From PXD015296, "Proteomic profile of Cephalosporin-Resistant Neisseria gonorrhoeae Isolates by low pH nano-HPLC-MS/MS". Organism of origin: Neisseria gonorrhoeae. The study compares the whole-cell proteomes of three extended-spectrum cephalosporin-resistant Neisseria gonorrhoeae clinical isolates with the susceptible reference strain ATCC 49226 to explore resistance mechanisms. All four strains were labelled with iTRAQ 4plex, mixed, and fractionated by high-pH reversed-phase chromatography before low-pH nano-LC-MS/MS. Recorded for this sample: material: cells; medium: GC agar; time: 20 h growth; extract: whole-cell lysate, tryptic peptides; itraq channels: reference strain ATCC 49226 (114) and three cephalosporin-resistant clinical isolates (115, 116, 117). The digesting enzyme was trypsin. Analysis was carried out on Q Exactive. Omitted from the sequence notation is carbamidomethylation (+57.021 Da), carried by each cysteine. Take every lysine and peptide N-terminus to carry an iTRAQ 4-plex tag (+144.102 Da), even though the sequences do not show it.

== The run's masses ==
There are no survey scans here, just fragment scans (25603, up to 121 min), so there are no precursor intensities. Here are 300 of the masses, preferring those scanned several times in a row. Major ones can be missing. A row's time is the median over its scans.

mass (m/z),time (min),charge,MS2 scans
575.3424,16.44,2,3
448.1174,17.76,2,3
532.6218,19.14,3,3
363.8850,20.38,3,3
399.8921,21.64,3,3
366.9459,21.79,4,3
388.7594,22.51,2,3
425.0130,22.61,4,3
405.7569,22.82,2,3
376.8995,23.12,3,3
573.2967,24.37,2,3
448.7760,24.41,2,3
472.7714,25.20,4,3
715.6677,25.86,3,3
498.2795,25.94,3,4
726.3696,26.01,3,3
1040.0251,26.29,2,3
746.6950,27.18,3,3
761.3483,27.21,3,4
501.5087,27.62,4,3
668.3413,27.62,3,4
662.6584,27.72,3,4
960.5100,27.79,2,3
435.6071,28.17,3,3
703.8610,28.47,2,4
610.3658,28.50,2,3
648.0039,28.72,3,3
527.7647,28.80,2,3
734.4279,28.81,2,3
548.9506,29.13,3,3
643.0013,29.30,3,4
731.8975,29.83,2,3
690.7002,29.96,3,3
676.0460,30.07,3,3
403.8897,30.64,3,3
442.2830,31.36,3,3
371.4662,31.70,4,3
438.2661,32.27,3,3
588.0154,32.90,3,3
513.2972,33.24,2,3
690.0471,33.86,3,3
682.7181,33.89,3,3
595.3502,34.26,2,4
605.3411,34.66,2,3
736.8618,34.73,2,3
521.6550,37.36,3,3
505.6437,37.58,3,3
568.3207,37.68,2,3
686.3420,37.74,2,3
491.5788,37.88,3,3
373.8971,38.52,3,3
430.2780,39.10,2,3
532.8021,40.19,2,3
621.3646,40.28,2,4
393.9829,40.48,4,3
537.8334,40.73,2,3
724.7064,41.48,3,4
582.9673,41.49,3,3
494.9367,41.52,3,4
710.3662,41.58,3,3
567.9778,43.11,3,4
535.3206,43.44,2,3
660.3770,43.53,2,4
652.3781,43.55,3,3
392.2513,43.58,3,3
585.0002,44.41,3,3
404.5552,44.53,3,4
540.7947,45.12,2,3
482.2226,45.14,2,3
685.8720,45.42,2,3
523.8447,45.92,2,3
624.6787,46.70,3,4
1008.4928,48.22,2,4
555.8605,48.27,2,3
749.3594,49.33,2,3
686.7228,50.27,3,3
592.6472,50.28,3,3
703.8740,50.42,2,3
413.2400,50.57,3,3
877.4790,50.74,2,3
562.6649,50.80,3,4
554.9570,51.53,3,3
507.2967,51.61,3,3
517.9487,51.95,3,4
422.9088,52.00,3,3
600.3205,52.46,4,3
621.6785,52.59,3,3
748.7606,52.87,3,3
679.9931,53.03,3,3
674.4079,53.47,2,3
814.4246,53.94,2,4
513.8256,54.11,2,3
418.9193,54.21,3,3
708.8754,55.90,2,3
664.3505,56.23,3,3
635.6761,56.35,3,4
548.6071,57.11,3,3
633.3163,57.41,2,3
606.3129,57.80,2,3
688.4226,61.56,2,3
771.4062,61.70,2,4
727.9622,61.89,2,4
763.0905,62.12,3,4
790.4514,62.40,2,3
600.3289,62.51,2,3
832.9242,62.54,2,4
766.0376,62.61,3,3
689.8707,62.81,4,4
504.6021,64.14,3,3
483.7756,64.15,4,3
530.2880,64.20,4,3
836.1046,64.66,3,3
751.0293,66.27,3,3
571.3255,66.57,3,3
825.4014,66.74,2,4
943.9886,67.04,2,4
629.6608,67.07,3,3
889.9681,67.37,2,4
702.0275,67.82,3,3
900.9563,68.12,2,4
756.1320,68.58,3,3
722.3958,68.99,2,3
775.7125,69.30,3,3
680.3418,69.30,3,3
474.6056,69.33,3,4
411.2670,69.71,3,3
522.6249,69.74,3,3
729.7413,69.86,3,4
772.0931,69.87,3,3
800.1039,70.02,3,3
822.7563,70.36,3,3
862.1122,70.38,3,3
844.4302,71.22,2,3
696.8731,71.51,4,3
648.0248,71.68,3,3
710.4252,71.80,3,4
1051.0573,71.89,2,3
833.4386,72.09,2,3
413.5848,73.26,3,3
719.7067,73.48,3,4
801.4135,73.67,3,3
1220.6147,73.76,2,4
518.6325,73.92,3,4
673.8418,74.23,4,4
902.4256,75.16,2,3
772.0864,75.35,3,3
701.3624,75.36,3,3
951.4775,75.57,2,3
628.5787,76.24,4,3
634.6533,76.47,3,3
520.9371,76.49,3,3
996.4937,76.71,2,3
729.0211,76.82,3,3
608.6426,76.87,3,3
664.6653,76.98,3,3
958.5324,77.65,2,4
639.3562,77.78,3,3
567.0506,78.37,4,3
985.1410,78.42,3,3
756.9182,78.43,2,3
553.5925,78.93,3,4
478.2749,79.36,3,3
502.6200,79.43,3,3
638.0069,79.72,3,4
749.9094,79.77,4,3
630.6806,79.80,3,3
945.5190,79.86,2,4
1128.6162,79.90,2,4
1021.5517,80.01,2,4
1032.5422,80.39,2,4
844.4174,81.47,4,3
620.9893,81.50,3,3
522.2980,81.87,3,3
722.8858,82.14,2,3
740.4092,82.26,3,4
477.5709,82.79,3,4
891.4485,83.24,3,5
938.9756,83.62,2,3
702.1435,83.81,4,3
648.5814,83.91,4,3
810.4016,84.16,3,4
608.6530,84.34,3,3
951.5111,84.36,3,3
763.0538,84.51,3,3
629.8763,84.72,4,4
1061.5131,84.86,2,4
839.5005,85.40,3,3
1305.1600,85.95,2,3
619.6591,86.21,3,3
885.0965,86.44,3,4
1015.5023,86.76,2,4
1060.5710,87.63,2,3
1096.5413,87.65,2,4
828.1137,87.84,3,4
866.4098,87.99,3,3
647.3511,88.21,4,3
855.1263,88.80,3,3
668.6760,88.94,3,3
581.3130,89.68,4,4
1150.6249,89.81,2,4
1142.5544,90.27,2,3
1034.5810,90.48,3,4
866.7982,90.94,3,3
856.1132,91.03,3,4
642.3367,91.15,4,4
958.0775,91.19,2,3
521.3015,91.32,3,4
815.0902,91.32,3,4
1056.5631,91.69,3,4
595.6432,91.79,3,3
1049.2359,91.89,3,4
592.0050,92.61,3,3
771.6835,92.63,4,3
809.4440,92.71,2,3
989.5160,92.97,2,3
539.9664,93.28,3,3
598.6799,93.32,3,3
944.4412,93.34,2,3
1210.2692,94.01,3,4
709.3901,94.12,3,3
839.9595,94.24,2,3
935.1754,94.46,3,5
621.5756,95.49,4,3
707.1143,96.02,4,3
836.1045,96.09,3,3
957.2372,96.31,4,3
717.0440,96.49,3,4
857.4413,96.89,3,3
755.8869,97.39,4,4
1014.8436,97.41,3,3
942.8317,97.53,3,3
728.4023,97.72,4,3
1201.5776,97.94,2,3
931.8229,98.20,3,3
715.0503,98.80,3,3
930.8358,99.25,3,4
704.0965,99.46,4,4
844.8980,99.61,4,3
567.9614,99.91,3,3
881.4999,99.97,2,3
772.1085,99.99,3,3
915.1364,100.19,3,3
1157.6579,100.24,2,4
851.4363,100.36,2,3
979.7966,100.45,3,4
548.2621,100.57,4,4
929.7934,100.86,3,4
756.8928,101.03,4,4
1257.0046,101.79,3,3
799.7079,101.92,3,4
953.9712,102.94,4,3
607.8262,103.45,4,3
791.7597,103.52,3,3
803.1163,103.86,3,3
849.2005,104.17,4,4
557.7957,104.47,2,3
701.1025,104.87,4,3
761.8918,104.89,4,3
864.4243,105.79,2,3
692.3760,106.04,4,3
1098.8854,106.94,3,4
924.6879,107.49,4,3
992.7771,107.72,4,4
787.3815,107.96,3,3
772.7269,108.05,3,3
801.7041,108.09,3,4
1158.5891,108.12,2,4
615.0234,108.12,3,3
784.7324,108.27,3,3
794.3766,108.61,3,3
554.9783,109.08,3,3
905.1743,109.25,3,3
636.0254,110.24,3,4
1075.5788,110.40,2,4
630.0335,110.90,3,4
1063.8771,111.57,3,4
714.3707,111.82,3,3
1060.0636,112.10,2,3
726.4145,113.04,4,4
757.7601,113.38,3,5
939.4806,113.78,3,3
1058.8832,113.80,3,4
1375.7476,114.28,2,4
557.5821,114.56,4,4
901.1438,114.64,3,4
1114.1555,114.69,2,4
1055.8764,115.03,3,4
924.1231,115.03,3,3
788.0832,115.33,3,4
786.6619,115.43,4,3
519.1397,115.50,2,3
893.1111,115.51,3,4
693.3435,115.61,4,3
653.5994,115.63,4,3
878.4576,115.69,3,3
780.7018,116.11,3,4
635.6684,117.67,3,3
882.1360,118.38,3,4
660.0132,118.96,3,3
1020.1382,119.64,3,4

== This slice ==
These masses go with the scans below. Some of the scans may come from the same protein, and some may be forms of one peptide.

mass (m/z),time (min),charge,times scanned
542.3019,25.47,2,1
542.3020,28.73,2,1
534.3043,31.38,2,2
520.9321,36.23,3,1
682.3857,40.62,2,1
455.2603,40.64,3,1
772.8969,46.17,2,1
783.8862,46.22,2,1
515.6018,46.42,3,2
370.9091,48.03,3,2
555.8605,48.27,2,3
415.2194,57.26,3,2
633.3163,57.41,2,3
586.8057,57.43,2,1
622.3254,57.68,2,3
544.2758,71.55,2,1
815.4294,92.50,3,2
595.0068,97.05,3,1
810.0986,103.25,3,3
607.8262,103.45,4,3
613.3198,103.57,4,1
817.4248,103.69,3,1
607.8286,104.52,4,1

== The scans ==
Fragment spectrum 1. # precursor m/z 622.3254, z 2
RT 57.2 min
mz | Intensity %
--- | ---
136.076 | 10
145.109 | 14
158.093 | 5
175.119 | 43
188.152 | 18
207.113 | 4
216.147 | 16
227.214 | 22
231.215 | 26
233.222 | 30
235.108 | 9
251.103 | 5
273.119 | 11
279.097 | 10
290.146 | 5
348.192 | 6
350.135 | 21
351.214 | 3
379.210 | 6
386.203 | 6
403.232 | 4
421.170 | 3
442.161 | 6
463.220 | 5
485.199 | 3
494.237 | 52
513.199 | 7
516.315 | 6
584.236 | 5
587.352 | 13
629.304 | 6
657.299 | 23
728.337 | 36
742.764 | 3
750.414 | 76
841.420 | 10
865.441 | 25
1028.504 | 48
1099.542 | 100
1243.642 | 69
Likeliest peptide: AYDYALIDR
Certainty: confident
From: Small ribosomal subunit protein uS10 (rpsJ, P48851)
Fragment ions: y6 750.414, precursor 1243.642, b3 494.237, y8 1028.504, y1 175.119, b5 728.337, y7 865.441, b4 657.299, internal-DYA 350.135, a1 188.152, b1 216.147, cleaved tag 145.109, y5 587.352, y2-NH3 273.119, b6 841.420, internal-YD 279.097, imm(Y) 136.076, internal-YA 235.108, internal-YDYA 513.199, y4 516.315, internal-YDY 442.161, internal-YAL 348.192, b2 379.210, y3-NH3 386.203, a4 629.304, y2 290.146, y1-NH3 158.093, internal-YD-CO 251.103, internal-DYAL 463.220, y3 403.232, internal-YA-CO 207.113, a2 351.214

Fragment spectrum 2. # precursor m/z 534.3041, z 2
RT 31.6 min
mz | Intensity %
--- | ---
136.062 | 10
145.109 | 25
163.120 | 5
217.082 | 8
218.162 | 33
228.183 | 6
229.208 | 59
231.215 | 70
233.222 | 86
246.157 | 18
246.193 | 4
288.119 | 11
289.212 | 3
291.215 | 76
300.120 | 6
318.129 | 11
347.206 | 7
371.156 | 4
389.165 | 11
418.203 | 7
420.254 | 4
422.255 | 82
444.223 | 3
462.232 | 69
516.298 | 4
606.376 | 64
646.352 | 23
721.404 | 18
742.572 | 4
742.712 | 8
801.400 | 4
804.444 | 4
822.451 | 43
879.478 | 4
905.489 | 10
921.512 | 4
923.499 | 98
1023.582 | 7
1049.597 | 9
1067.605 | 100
Likeliest peptide: TTDALMK
Certainty: confident
From: Small ribosomal subunit protein uS10 (rpsJ, P48851)
Fragment ions: precursor 1067.605, y2 422.255, y1 291.215, b3 462.232, y4 606.376, y6 822.451, a1 218.162, cleaved tag 145.109, b5 646.352, b1 246.157, y5 721.404, internal-TDA 288.119, internal-TD 217.082, b2 347.206, y6-H2O 804.444, b3-H2O 444.223

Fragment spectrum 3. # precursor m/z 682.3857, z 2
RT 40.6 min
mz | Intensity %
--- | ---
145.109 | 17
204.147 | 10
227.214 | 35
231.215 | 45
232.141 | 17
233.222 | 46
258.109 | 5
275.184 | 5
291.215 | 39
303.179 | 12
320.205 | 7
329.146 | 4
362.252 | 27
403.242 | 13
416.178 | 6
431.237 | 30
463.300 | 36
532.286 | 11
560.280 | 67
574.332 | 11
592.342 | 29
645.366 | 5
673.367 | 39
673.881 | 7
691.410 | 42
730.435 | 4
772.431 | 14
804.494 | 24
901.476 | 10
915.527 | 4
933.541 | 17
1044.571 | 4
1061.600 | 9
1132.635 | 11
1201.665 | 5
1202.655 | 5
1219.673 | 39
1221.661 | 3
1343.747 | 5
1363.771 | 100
Likeliest peptide: SAQEIVETAK
Certainty: confident
From: Small ribosomal subunit protein uS10 (rpsJ, P48851)
Fragment ions: precursor 1363.771, b4 560.280, y5 691.410, y1 291.215, b5 673.367, y3 463.300, b3 431.237, y4 592.342, y2 362.252, y6 804.494, b1 232.141, y7 933.541, cleaved tag 145.109, b6 772.431, a3 403.242, b2 303.179, y4-H2O 574.332, a4 532.286, y9 1132.635, a1 204.147, b7 901.476, y8 1061.600, a5 645.366, internal-QE 258.109, a2 275.184, y8-NH3 1044.571, y7-H2O 915.527, internal-AQE 329.146

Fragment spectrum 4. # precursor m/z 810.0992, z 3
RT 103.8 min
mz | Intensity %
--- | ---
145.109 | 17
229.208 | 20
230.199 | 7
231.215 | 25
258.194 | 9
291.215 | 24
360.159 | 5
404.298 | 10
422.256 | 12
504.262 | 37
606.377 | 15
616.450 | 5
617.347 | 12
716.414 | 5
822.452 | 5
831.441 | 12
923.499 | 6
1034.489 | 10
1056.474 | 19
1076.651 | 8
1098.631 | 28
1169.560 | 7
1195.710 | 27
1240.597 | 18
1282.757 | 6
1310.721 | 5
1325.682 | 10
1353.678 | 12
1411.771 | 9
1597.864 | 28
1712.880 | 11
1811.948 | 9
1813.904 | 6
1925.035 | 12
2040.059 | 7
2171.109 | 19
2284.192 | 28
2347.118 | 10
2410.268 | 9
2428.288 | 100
Against scan 2, the neutral mass is about 1360.68 Da heavier. Shared peaks include that scan's y1, y2, y4 and y6.
Likeliest peptide: LMDIVDWTDKTTDALMK
Certainty: confident
From: Small ribosomal subunit protein uS10 (rpsJ, P48851)
Fragment ions: precursor 2428.288, b3 504.262, y11 1597.864, y1 291.215, y16 2171.109, cleaved tag 145.109, y4 606.377, y14 1925.035, b4 617.347, b6 831.441, y2 422.256, y12 1712.880, y13 1811.948, b1 258.194, y10 1411.771, y15 2040.059, a1 230.199, y7 923.499, internal-MDI 360.159, y9 1310.721, b5 716.414, y6 822.452

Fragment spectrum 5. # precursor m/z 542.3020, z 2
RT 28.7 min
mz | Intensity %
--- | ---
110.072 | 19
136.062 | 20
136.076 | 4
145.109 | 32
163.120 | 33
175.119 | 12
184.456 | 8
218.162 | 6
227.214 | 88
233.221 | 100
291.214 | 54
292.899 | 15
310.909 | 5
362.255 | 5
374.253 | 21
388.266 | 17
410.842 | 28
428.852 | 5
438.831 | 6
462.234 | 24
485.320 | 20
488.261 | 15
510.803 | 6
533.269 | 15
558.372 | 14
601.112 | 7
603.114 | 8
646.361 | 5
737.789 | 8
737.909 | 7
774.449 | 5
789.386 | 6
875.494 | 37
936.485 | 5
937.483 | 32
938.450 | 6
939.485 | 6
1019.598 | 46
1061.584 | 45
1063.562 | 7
Against scan 2, this peptide measures about 16.00 Da heavier. Recurring here: scan 2's b3, b5 and y1.
Likeliest peptide: TTDALM(ox)K
Certainty: probable
From: Small ribosomal subunit protein uS10 (rpsJ, P48851)
Fragment ions: y1 291.214, cleaved tag 145.109, b3 462.234, y2-CH4SO 374.253, b4 533.269, y4-CH4SO 558.372, a1 218.162, y6-CH4SO 774.449, b5 646.361

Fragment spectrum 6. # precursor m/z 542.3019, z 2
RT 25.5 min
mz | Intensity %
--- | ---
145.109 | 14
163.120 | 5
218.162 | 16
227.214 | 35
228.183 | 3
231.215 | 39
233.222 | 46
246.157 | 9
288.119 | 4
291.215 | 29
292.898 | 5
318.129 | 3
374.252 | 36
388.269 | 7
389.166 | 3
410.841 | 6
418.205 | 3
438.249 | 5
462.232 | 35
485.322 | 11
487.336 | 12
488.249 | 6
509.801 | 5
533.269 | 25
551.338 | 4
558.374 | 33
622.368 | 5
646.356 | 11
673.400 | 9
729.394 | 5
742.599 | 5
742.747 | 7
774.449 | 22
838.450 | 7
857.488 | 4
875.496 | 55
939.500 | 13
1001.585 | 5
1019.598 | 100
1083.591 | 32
The same precursor as scan 5, but 3 min earlier. Shared peaks include scan 5's b3, b4, b5 and y1.
Likeliest peptide: TTDALM(ox)K
Certainty: confident
From: Small ribosomal subunit protein uS10 (rpsJ, P48851)
Fragment ions: y2-CH4SO 374.252, b3 462.232, y4-CH4SO 558.374, precursor 1083.591, y1 291.215, b4 533.269, y6-CH4SO 774.449, a1 218.162, cleaved tag 145.109, y3-CH4SO 487.336, b5 646.356, y5-CH4SO 673.400, b1 246.157, y6 838.450, y2 438.249, b6-CH4SO 729.394, y4 622.368, internal-TDA 288.119, y3 551.338

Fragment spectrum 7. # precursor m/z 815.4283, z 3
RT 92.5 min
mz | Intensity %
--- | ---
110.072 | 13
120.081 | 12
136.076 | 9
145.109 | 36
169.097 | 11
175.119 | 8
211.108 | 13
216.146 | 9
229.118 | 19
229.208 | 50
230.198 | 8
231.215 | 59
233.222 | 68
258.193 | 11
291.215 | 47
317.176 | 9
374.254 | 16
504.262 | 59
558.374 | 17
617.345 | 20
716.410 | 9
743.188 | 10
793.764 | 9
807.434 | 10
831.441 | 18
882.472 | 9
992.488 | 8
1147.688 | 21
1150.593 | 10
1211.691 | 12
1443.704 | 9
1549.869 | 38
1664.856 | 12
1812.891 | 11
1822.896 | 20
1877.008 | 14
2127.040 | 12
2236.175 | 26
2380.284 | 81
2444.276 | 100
Relative to scan 4, the neutral mass is about 15.99 Da heavier. Recurring here: that scan's b1, b3, b4, b5, b6 and y1.
Likeliest peptide: LMDIVDWTDKTTDALM(ox)K
Certainty: confident
From: Small ribosomal subunit protein uS10 (rpsJ, P48851)
Fragment ions: precursor 2444.276, b3 504.262, y1 291.215, cleaved tag 145.109, y8-CH4SO 1147.688, b13 1822.896, b4 617.345, b6 831.441, y4-CH4SO 558.374, y2-CH4SO 374.254, y8 1211.691, b1 258.193, y11++ 807.434, b5 716.410, a1 230.198

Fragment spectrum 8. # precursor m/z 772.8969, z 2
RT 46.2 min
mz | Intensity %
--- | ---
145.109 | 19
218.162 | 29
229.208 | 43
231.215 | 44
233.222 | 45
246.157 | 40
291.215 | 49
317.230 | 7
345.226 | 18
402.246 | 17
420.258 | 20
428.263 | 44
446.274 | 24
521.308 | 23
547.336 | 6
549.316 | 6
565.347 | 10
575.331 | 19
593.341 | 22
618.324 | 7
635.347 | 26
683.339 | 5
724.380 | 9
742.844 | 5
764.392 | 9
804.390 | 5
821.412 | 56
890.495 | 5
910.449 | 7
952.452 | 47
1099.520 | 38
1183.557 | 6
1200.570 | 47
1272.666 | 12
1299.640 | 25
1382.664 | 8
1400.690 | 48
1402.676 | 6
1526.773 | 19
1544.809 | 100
Likeliest peptide: TVTFMGENTEK
Certainty: confident
From: Inner membrane peptidase (sohB, A0AB74EFA1)
Fragment ions: y6 821.412, y1 291.215, y7 952.452, y9 1200.570, b3-H2O 428.263, b1 246.157, y8 1099.520, a1 218.162, y4 635.347, y10 1299.640, b3 446.274, y3 521.308, b4 593.341, y2 420.258, cleaved tag 145.109, b4-H2O 575.331, b2 345.226, y2-H2O 402.246, a4 565.347, b5 724.380, y5 764.392, a2 317.230, y4-NH3 618.324, b7 910.449, y6-NH3 804.390

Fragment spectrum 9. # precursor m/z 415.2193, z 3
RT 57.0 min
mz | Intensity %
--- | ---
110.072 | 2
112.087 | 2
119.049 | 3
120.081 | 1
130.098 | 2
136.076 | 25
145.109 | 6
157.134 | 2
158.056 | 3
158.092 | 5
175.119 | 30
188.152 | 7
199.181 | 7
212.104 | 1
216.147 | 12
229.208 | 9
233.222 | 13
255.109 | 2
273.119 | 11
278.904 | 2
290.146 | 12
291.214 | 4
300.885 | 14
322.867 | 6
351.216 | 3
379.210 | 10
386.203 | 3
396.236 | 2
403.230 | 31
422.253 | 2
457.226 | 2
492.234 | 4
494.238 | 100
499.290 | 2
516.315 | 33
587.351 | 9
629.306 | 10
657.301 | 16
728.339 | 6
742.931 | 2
Same neutral mass as scan 1, in a different charge state and at about the same time. The peaks in common include that scan's b3, b4, b5, y1, y2, y3, y4 and y5.
Likeliest peptide: AYDYALIDR
Certainty: confident
From: Small ribosomal subunit protein uS10 (rpsJ, P48851)
Fragment ions: b3 494.238, y4 516.315, y3 403.230, y1 175.119, imm(Y) 136.076, b4 657.301, b1 216.147, y2 290.146, y2-NH3 273.119, a4 629.306, b2 379.210, y5 587.351, a1 188.152, b5 728.339, cleaved tag 145.109, y1-NH3 158.092, y3-NH3 386.203, a2 351.216, y4-NH3 499.290, imm(R-NH3) 112.087

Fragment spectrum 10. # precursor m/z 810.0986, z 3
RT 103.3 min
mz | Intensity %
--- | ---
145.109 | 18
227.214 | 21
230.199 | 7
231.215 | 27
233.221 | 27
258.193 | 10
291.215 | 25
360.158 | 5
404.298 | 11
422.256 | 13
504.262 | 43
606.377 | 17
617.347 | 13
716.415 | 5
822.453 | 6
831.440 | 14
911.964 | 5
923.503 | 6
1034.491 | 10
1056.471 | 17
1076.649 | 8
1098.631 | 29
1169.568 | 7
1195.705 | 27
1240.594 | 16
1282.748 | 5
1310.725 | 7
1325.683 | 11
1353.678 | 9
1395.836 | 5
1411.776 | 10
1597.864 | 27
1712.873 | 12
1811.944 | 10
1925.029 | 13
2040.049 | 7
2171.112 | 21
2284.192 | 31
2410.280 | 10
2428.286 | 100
The same precursor as scan 4. Shared peaks include that scan's y9, y10, y11, y12, y13, y14, y15 and y16.
Likeliest peptide: LMDIVDWTDKTTDALMK
Certainty: confident
From: Small ribosomal subunit protein uS10 (rpsJ, P48851)
Fragment ions: precursor 2428.286, b3 504.262, y11 1597.864, y8 1195.705, y1 291.215, y16 2171.112, cleaved tag 145.109, y4 606.377, b6 831.440, y14 1925.029, b4 617.347, y2 422.256, y12 1712.873, b1 258.193, y10 1411.776, y13 1811.944, y15 2040.049, a1 230.199, y9 1310.725, y6 822.453, y7 923.503, internal-MDI 360.158, b13++ 911.964, b5 716.415

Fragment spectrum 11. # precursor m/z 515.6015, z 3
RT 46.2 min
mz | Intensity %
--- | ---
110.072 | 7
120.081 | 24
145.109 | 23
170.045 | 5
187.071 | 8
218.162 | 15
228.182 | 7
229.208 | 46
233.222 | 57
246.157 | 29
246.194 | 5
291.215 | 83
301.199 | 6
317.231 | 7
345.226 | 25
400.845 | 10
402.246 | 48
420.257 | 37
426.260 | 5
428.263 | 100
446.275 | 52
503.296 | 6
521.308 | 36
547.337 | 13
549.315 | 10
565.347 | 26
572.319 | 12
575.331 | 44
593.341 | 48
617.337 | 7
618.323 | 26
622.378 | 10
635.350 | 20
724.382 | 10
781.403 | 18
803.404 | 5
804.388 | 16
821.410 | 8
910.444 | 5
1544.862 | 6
The same neutral mass as scan 8, at another charge and at about the same time. Shared peaks include scan 8's b4, b5, b7, y1, y2, y3, y4 and y6.
Likeliest peptide: TVTFMGENTEK
Certainty: confident
From: Inner membrane peptidase (sohB, A0AB74EFA1)
Fragment ions: b3-H2O 428.263, y1 291.215, b3 446.275, b4 593.341, y2-H2O 402.246, b4-H2O 575.331, y2 420.257, y3 521.308, b1 246.157, y4-NH3 618.323, a4 565.347, b2 345.226, imm(F) 120.081, cleaved tag 145.109, y4 635.350, b6 781.403, y6-NH3 804.388, a1 218.162, b5 724.382, y6 821.410, internal-GE 187.071, y4-H2O 617.337, a2 317.231, y3-H2O 503.296, y6-H2O 803.404, b7 910.444

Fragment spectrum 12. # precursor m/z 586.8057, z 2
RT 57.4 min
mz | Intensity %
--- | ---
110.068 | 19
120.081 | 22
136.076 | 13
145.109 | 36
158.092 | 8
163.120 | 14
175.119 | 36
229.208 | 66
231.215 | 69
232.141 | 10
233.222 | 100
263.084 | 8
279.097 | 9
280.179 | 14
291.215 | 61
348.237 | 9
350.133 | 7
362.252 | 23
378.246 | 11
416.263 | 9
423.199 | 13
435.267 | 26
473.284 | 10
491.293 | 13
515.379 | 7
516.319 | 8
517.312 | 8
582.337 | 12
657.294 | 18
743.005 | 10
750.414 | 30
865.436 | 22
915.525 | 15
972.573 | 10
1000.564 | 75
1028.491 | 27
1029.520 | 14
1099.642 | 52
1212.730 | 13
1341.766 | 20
Compared with scan 9, this peptide measures about 71.04 Da lighter. Shared peaks include scan 9's y1 and y4. Shifted by that mass: scan 9's b3 to 423.199 (b2 here), b5 to 657.294 (b4 here).
Likeliest peptide: YDYALIDR
Certainty: confident
From: Small ribosomal subunit protein uS10 (rpsJ, P48851)
Fragment ions: y1 175.119, cleaved tag 145.109, y6 750.414, y7 865.436, b4 657.294, a1 280.179, b2 423.199, imm(Y) 136.076, y4 516.319, y1-NH3 158.092

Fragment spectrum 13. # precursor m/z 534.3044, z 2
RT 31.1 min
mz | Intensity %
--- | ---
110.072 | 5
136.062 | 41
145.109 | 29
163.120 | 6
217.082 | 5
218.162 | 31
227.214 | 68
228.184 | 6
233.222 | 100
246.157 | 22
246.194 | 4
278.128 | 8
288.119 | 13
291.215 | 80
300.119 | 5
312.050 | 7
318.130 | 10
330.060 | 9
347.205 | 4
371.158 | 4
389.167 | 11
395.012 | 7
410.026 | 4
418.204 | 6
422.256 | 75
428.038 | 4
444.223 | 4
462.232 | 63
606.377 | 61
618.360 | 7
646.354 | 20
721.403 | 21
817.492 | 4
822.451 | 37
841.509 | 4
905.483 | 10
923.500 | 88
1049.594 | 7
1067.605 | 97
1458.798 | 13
The same precursor as scan 2. Shared peaks include scan 2's b2, b3, b5, y1, y2, y4, y5 and y6.
Likeliest peptide: TTDALMK
Certainty: confident
From: Small ribosomal subunit protein uS10 (rpsJ, P48851)
Fragment ions: precursor 1067.605, y1 291.215, y2 422.256, b3 462.232, y4 606.377, y6 822.451, a1 218.162, cleaved tag 145.109, b1 246.157, y5 721.403, b5 646.354, internal-TDA 288.119, a5 618.360, internal-TD 217.082, b2 347.205, b3-H2O 444.223

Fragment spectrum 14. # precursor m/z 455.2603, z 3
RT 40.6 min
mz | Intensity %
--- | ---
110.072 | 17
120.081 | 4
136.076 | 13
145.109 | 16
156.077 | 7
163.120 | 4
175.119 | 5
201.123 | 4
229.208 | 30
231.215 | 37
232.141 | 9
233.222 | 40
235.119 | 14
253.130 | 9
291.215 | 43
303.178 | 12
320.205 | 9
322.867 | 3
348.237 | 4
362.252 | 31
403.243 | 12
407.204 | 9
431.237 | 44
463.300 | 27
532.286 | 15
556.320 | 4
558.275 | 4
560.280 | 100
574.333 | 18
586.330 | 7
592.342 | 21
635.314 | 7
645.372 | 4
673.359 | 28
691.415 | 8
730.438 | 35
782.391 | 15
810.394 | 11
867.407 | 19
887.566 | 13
The same neutral mass as scan 3, in a different charge state and at about the same time. Shared peaks include that scan's b3, b4, b5, y1, y2, y3, y4 and y5.
Likeliest peptide: SAQEIVETAK
Certainty: confident
From: Small ribosomal subunit protein uS10 (rpsJ, P48851)
Fragment ions: b4 560.280, b3 431.237, y1 291.215, y2 362.252, b5 673.359, y3 463.300, y4 592.342, y4-H2O 574.333, cleaved tag 145.109, a4 532.286, b2 303.178, a3 403.243, b1 232.141, y5 691.415, a5 645.372

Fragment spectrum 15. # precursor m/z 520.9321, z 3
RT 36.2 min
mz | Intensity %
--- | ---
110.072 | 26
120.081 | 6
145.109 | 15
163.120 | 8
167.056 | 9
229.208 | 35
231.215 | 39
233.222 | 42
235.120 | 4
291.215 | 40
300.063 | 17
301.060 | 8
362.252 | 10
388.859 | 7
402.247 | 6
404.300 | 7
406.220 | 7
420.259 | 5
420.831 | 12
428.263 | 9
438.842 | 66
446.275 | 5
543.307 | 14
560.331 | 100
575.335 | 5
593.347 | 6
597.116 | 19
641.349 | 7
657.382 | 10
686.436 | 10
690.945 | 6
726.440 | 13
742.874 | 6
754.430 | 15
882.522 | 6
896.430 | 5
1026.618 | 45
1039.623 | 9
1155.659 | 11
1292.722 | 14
Against scan 11, this peptide measures about 15.99 Da heavier. Recurring here: scan 11's b3, b4, y1 and y2.
Likeliest peptide: TVTFM(ox)GENTEK
Certainty: probable
From: Inner membrane peptidase (sohB, A0AB74EFA1)
Fragment ions: y1 291.215, cleaved tag 145.109, b3-H2O 428.263, b4 593.347, imm(F) 120.081, y2-H2O 402.247, b3 446.275, b4-H2O 575.335, y2 420.259

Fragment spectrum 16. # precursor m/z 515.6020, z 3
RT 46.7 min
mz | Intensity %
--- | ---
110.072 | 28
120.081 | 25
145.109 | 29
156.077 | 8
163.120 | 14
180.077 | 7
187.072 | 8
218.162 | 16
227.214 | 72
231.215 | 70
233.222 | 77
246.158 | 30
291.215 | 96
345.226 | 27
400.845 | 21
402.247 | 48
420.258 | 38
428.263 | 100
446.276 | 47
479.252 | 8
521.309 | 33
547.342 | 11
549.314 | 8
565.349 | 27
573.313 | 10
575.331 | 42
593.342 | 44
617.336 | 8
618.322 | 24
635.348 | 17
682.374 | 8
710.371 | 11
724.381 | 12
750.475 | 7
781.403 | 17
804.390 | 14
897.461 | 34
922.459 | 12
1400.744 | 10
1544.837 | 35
The same precursor as scan 11. The peaks in common include that scan's b3, b4, b5, b6, y1, y2, y3 and y4.
Likeliest peptide: TVTFMGENTEK
Certainty: confident
From: Inner membrane peptidase (sohB, A0AB74EFA1)
Fragment ions: b3-H2O 428.263, y1 291.215, y2-H2O 402.247, b3 446.276, b4 593.342, b4-H2O 575.331, y2 420.258, y3 521.309, b1 246.158, cleaved tag 145.109, a4 565.349, b2 345.226, imm(F) 120.081, y4-NH3 618.322, y4 635.348, b6 781.403, a1 218.162, y6-NH3 804.390, b5 724.381, internal-GE 187.072, y4-H2O 617.336

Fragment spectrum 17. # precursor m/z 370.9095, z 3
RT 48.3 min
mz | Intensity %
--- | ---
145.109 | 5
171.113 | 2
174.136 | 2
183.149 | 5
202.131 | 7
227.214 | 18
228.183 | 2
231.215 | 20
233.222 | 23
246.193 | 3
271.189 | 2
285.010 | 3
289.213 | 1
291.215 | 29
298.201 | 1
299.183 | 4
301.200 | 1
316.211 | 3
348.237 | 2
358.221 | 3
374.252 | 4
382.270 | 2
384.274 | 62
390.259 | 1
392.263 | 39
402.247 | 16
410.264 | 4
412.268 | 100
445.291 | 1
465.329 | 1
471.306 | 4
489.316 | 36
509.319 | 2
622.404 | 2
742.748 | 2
Likeliest peptide: GPIPLPTK
Certainty: confident
From: Small ribosomal subunit protein uS10 (rpsJ, P48851)
Fragment ions: b3 412.268, a3 384.274, y2 392.263, y3 489.316, y1 291.215, b1 202.131, cleaved tag 145.109, b2 299.183, y2-H2O 374.252, y3-H2O 471.306, a1 174.136, a2 271.189, b5 622.404, b4 509.319

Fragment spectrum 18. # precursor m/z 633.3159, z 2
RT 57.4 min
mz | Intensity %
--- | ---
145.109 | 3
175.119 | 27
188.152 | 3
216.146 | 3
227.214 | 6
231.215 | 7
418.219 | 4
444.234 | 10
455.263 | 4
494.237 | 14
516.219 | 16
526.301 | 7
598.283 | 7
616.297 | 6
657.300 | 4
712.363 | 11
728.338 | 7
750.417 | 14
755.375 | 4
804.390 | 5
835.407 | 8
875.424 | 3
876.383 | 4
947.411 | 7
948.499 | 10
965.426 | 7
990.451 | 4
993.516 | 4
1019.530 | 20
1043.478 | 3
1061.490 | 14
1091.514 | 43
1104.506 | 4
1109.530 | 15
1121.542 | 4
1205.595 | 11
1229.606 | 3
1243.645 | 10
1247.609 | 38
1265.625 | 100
Likeliest peptide: unidentified

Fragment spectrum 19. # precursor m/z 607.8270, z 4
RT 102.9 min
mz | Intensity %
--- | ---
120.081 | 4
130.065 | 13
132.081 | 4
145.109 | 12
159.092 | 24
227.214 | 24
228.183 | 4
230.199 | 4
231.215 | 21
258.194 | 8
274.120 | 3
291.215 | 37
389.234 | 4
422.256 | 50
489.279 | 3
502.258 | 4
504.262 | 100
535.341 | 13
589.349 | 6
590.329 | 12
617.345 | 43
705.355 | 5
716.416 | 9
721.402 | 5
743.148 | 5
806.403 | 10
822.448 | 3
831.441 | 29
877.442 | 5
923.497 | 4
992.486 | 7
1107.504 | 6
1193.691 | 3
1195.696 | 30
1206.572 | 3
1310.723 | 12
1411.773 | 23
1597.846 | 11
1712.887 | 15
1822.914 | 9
Same neutral mass as scan 4, in a different charge state. Shared peaks include scan 4's y1, y2, y6, y7, y9, y10, y11 and y12.
Likeliest peptide: LMDIVDWTDKTTDALMK
Certainty: confident
From: Small ribosomal subunit protein uS10 (rpsJ, P48851)
Fragment ions: b3 504.262, y2 422.256, b4 617.345, y1 291.215, y8 1195.696, b6 831.441, imm(W) 159.092, y10 1411.773, y12 1712.887, y3 535.341, y9 1310.723, internal-TDKT 590.329, cleaved tag 145.109, y11 1597.846, b5 716.416, b13 1822.914, b1 258.194, y4-NH3 589.349, y5 721.402, b2 389.234, y7 923.497, a1 230.199, internal-TDK 489.279, y6 822.448

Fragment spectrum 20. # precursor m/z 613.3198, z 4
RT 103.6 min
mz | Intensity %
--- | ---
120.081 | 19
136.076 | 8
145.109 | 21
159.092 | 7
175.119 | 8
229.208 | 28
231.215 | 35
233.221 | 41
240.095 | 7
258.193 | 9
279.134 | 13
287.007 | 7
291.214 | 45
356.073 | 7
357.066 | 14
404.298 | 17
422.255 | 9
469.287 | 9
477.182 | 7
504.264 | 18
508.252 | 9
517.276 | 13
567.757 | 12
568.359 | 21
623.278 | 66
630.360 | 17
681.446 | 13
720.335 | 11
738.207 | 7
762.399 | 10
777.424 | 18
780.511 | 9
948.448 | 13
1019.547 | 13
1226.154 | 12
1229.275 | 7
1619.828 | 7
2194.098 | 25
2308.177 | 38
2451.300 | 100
Likeliest peptide: LMDIVDWTDKTTDALMK and a sodium ion in place of a proton (+21.982 Da), position not fixed by the fragments
Certainty: possible
From: Small ribosomal subunit protein uS10 (rpsJ, P48851), if the peptide is right
Fragment ions: y1 291.214, cleaved tag 145.109, b3 504.264, b1 258.193, y2 422.255, imm(W) 159.092, y11 1619.828

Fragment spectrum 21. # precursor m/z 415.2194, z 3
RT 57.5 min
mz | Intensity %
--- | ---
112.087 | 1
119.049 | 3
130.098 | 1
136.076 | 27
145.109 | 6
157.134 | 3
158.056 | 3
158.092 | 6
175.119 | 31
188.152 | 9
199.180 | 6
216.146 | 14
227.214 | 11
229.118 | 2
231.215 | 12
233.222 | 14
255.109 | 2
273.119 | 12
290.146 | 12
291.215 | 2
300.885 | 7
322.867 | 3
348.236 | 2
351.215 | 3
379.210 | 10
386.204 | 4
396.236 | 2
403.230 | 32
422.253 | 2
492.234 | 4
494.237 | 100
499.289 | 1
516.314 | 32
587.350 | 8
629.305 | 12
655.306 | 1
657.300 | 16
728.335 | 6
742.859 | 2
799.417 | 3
Same neutral mass as scan 1, in a different charge state and at about the same time. The peaks in common include scan 1's b3, b4, b5, y1, y2, y3, y4 and y5.
Likeliest peptide: AYDYALIDR
Certainty: confident
From: Small ribosomal subunit protein uS10 (rpsJ, P48851)
Fragment ions: b3 494.237, y3 403.230, y4 516.314, y1 175.119, imm(Y) 136.076, b4 657.300, b1 216.146, y2 290.146, y2-NH3 273.119, a4 629.305, b2 379.210, a1 188.152, y5 587.350, cleaved tag 145.109, b5 728.335, y1-NH3 158.092, y3-NH3 386.204, a2 351.215, internal-ID 229.118, imm(R-NH3) 112.087, y4-NH3 499.289

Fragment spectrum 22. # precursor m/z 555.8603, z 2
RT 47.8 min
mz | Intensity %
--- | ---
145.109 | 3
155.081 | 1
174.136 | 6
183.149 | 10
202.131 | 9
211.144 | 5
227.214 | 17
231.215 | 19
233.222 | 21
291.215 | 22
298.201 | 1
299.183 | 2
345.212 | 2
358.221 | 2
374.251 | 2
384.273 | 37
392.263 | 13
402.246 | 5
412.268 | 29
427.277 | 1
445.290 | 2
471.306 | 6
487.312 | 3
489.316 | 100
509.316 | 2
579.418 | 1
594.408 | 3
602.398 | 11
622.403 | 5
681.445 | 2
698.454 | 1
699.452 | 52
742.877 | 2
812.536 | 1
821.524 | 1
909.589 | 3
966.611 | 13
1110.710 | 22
Same neutral mass as scan 17, in a different charge state. Recurring here: that scan's b1, b2, b3, b4, b5, y1, y2 and y3.
Likeliest peptide: GPIPLPTK
Certainty: confident
From: Small ribosomal subunit protein uS10 (rpsJ, P48851)
Fragment ions: y3 489.316, y5 699.452, a3 384.273, b3 412.268, y1 291.215, precursor 1110.710, y2 392.263, y4 602.398, internal-PI-CO 183.149, b1 202.131, a1 174.136, y3-H2O 471.306, b5 622.403, internal-PI 211.144, cleaved tag 145.109, y7 909.589, a5 594.408, y2-H2O 374.251, b4 509.316, b2 299.183, y5-H2O 681.445, y6 812.536

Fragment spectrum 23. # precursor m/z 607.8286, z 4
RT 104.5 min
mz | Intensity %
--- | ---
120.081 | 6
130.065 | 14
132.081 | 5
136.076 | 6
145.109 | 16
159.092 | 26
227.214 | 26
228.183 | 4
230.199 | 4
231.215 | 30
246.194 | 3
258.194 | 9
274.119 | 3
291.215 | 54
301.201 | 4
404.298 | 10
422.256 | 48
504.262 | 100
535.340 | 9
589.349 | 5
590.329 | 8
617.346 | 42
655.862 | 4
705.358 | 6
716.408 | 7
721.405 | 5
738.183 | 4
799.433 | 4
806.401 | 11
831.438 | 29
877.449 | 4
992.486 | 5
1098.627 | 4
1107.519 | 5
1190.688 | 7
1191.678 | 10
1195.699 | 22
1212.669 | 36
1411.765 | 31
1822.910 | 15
The same precursor as scan 19, but 2 min later. Shared peaks include that scan's b6, b13, y1, y2, y3, y5, y8 and y10.
Likeliest peptide: LMDIVDWTDKTTDALMK
Certainty: confident
From: Small ribosomal subunit protein uS10 (rpsJ, P48851)
Fragment ions: b3 504.262, y1 291.215, y2 422.256, b4 617.346, y10 1411.765, b6 831.438, imm(W) 159.092, y8 1195.699, cleaved tag 145.109, b13 1822.910, y3 535.340, b1 258.194, internal-TDKT 590.329, b5 716.408, y4-NH3 589.349, y5 721.405, a1 230.199, y11++ 799.433, y9++ 655.862

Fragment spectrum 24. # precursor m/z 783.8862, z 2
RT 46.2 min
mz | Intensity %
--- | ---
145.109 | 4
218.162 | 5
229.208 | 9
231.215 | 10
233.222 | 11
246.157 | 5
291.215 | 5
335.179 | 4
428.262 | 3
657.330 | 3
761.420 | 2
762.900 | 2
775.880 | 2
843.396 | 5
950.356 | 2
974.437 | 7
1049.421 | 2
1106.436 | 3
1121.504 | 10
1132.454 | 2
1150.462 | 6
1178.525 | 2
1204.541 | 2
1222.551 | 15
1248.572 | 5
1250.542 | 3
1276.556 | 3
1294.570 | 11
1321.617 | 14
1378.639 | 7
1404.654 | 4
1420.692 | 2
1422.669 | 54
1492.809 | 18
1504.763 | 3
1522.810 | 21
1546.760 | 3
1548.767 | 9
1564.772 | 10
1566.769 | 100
Relative to scan 11, the neutral mass is about 21.98 Da heavier. The peaks in common include that scan's b1 and y1. Shifted by that mass: scan 11's y6 to 843.396.
Likeliest peptide: TVTFMGENTEK and a sodium ion in place of a proton (+21.982 Da), position not fixed by the fragments
Certainty: probable
From: Inner membrane peptidase (sohB, A0AB74EFA1)
Fragment ions: precursor 1566.769, y9 1222.551, y10 1321.617, y8 1121.504, y7 974.437, b1 246.157, y6 843.396, a1 218.162, y1 291.215, a10 1248.572, cleaved tag 145.109, b10 1276.556, b3-H2O 428.262, y9-H2O 1204.541

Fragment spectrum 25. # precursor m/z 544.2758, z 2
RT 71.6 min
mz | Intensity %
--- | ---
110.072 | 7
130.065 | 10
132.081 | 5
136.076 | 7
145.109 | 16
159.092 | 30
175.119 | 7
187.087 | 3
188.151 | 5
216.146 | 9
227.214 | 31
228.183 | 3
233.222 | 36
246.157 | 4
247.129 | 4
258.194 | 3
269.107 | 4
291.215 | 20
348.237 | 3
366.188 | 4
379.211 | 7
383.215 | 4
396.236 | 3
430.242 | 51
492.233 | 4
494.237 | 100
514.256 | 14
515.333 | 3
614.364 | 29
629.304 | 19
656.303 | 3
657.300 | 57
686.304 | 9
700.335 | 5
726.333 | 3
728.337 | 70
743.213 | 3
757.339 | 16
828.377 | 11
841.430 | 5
Against scan 9, this peptide measures about 156.10 Da lighter. Recurring here: that scan's b1, b2, b3, b4 and b5. Shifted by that mass: that scan's y3 to 247.129 (y2 here).
Likeliest peptide: AYDYALID
Certainty: confident
From: Small ribosomal subunit protein uS10 (rpsJ, P48851)
Fragment ions: b3 494.237, b5 728.337, b4 657.300, a4 629.304, cleaved tag 145.109, b1 216.146, imm(Y) 136.076, b2 379.211, a1 188.151, b6 841.430, y2 247.129

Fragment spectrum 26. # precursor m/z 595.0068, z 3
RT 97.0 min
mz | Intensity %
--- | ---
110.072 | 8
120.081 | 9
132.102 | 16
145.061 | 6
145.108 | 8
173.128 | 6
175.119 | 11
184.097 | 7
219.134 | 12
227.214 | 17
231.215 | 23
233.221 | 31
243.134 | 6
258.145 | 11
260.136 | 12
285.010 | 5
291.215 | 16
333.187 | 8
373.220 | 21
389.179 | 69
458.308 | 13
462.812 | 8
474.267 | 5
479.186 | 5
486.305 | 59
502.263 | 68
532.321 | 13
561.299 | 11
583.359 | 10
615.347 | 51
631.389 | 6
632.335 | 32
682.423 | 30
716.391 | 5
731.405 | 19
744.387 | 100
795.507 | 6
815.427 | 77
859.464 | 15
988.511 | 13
Likeliest peptide: TSREQLEIRTHLR
Certainty: likely
From: Small ribosomal subunit protein uS10 (rpsJ, P48851), if the peptide is right
Fragment ions: y5 682.423, b6 859.464, b7 988.511, y1 175.119, cleaved tag 145.108, imm(H) 110.072, b2 333.187, y6 795.507

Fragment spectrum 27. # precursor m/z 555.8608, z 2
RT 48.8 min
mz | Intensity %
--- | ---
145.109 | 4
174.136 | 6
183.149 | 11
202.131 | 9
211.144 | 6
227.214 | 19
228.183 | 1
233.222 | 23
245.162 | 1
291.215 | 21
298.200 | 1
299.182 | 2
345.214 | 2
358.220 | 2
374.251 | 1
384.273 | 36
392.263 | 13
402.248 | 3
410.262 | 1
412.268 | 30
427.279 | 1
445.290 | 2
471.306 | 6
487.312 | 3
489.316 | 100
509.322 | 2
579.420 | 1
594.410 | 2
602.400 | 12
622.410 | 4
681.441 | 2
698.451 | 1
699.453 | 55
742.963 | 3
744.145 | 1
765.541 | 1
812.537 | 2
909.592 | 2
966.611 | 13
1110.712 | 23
The same neutral mass as scan 17, at another charge. Shared peaks include scan 17's b1, b2, b3, b4, b5, y1, y2 and y3.
Likeliest peptide: GPIPLPTK
Certainty: confident
From: Small ribosomal subunit protein uS10 (rpsJ, P48851)
Fragment ions: y3 489.316, y5 699.453, a3 384.273, b3 412.268, precursor 1110.712, y1 291.215, y2 392.263, y4 602.400, internal-PI-CO 183.149, b1 202.131, y3-H2O 471.306, a1 174.136, internal-PI 211.144, b5 622.410, cleaved tag 145.109, a5 594.410, y7 909.592, b2 299.182, y6 812.537, b4 509.322, y5-H2O 681.441, y2-H2O 374.251

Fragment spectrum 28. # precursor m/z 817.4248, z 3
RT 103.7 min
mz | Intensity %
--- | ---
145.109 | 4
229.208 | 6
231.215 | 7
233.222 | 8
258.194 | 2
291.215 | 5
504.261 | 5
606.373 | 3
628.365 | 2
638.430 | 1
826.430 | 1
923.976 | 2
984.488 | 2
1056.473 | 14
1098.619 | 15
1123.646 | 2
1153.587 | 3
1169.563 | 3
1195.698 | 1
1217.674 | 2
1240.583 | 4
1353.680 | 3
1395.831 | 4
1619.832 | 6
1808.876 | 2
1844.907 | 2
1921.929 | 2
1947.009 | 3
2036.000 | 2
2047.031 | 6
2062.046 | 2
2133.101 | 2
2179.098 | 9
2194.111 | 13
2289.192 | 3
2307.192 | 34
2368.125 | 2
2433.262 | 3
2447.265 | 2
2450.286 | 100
Likeliest peptide: LMDIVDWTDKTTDALMK with a sodium ion in place of a proton (+21.982 Da) (unlocalised)
Certainty: possible
From: Small ribosomal subunit protein uS10 (rpsJ, P48851), if the peptide is right
Fragment ions: y11 1619.832, b3 504.261, y1 291.215, cleaved tag 145.109, y14 1947.009, y4 606.373, y15 2062.046, b13 1844.907, y8 1217.674, b1 258.194, y6-H2O 826.430

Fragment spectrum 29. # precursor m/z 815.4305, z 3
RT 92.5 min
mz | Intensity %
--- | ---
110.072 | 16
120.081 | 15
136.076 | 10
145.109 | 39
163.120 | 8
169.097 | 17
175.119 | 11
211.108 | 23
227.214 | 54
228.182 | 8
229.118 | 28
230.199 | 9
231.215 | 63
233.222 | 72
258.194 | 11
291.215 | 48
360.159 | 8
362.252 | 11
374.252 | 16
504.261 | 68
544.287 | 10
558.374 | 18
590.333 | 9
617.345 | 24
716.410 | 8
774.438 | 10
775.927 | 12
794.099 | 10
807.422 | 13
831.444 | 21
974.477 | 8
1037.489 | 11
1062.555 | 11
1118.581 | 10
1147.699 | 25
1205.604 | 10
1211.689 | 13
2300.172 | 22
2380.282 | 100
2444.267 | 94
The same precursor as scan 7 and at about the same time. Shared peaks include that scan's b1, b3, b4, b5, b6, y1, y8 and y11++.
Likeliest peptide: LMDIVDWTDKTTDALM(ox)K
Certainty: confident
From: Small ribosomal subunit protein uS10 (rpsJ, P48851)
Fragment ions: precursor 2444.267, b3 504.261, y1 291.215, cleaved tag 145.109, y8-CH4SO 1147.699, b4 617.345, b6 831.444, y4-CH4SO 558.374, y2-CH4SO 374.252, y11++ 807.422, y8 1211.689, b1 258.194, precursor-CH4SO+++ 794.099, b8 1118.581, a1 230.199, b5 716.410, internal-MDI 360.159

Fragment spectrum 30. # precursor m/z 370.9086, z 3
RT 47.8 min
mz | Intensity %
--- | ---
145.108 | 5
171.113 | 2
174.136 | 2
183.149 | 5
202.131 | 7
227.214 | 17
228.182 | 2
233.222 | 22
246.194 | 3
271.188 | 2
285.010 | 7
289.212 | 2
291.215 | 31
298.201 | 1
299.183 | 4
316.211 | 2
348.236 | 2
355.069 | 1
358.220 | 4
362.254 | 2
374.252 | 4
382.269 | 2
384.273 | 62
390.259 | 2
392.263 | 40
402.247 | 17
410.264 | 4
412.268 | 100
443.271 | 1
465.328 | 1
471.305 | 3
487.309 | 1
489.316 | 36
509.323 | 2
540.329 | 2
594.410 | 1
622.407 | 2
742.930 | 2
The same neutral mass as scan 22, at another charge and at about the same time. The peaks in common include scan 22's b1, b2, b3, b4, b5, y1, y2 and y3.
Likeliest peptide: GPIPLPTK
Certainty: confident
From: Small ribosomal subunit protein uS10 (rpsJ, P48851)
Fragment ions: b3 412.268, a3 384.273, y2 392.263, y3 489.316, y1 291.215, b1 202.131, cleaved tag 145.108, y2-H2O 374.252, b2 299.183, y3-H2O 471.305, a1 174.136, b5 622.407, a2 271.188, b4 509.323, a5 594.410

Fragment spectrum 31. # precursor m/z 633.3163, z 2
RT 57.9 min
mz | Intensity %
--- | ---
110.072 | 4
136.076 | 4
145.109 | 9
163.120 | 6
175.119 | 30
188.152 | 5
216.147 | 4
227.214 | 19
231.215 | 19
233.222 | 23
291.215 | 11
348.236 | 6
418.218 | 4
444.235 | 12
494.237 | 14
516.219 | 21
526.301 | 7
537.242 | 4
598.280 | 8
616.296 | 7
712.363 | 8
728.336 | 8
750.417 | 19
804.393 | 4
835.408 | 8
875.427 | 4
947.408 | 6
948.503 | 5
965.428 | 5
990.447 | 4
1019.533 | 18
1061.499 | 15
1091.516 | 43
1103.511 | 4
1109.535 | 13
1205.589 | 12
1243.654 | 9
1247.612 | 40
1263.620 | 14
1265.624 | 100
Likeliest peptide: unidentified

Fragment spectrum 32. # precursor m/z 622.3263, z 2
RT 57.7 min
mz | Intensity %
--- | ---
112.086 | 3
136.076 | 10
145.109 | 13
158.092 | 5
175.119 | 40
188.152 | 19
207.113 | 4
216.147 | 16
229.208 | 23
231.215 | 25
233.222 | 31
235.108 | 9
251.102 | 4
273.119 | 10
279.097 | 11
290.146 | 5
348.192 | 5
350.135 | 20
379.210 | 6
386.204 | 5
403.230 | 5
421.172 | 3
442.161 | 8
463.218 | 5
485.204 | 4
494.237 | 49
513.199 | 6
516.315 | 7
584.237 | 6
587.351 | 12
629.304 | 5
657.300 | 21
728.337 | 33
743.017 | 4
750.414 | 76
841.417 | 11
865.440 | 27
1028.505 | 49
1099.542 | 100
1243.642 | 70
The same neutral mass as scan 21, in a different charge state and at about the same time. Shared peaks include that scan's b3, b4, b5, y1, y2, y3, y4 and y5.
Likeliest peptide: AYDYALIDR
Certainty: confident
From: Small ribosomal subunit protein uS10 (rpsJ, P48851)
Fragment ions: y6 750.414, precursor 1243.642, b3 494.237, y8 1028.505, y1 175.119, b5 728.337, y7 865.440, b4 657.300, internal-DYA 350.135, a1 188.152, b1 216.147, cleaved tag 145.109, y5 587.351, internal-YD 279.097, b6 841.417, imm(Y) 136.076, y2-NH3 273.119, internal-YA 235.108, internal-YDY 442.161, y4 516.315, internal-YDYA 513.199, b2 379.210, internal-YAL 348.192, y1-NH3 158.092, a4 629.304, y3-NH3 386.204, y3 403.230, y2 290.146, internal-DYAL 463.218, internal-YD-CO 251.102, internal-YA-CO 207.113, imm(R-NH3) 112.086

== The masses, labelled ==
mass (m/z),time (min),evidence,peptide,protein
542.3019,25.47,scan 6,TTDALM(ox)K,rpsJ
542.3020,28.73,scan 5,TTDALM(ox)K,rpsJ
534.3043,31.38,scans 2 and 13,TTDALMK,rpsJ
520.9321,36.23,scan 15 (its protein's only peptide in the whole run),TVTFM(ox)GENTEK,sohB (rests on one peptide)
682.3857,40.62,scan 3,SAQEIVETAK,rpsJ
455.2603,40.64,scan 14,SAQEIVETAK,rpsJ
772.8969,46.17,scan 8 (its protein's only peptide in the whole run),TVTFMGENTEK,sohB (rests on one peptide)
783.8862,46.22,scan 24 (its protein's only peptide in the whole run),"TVTFMGENTEK, carrying a sodium ion in place of a proton (+21.982 Da) at an undetermined site",sohB (rests on one peptide)
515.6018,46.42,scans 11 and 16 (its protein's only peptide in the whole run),TVTFMGENTEK,sohB (rests on one peptide)
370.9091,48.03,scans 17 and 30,GPIPLPTK,rpsJ
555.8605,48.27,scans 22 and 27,GPIPLPTK,rpsJ
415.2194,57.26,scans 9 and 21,AYDYALIDR,rpsJ
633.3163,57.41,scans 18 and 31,unassigned,-
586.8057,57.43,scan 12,YDYALIDR,rpsJ
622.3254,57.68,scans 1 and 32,AYDYALIDR,rpsJ
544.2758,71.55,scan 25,AYDYALID,rpsJ
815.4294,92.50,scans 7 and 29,LMDIVDWTDKTTDALM(ox)K,rpsJ
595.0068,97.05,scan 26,TSREQLEIRTHLR (uncertain),"rpsJ, if the peptide is right"
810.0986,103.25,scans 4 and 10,LMDIVDWTDKTTDALMK,rpsJ
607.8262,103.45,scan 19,LMDIVDWTDKTTDALMK,rpsJ
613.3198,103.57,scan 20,LMDIVDWTDKTTDALMK with a sodium ion in place of a proton (+21.982 Da) (unlocalised) (only a guess),"rpsJ, if the peptide is right"
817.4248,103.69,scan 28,"LMDIVDWTDKTTDALMK and a sodium ion in place of a proton (+21.982 Da), position not fixed by the fragments (only a guess)","rpsJ, if the peptide is right"
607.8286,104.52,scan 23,LMDIVDWTDKTTDALMK,rpsJ

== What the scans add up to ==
- Scans 1, 2, 3, 4, 5, 6, 7, 9, 10, 12, 13, 14, 17, 19, 21, 22, 23, 25, 27, 29, 30 and 32: 7 peptides of Small ribosomal subunit protein uS10 (rpsJ, P48851). These scans cover residues 12-30, 38-45 and 73-89 of its 103 residues. Scans 20, 26 and 28 may belong here too.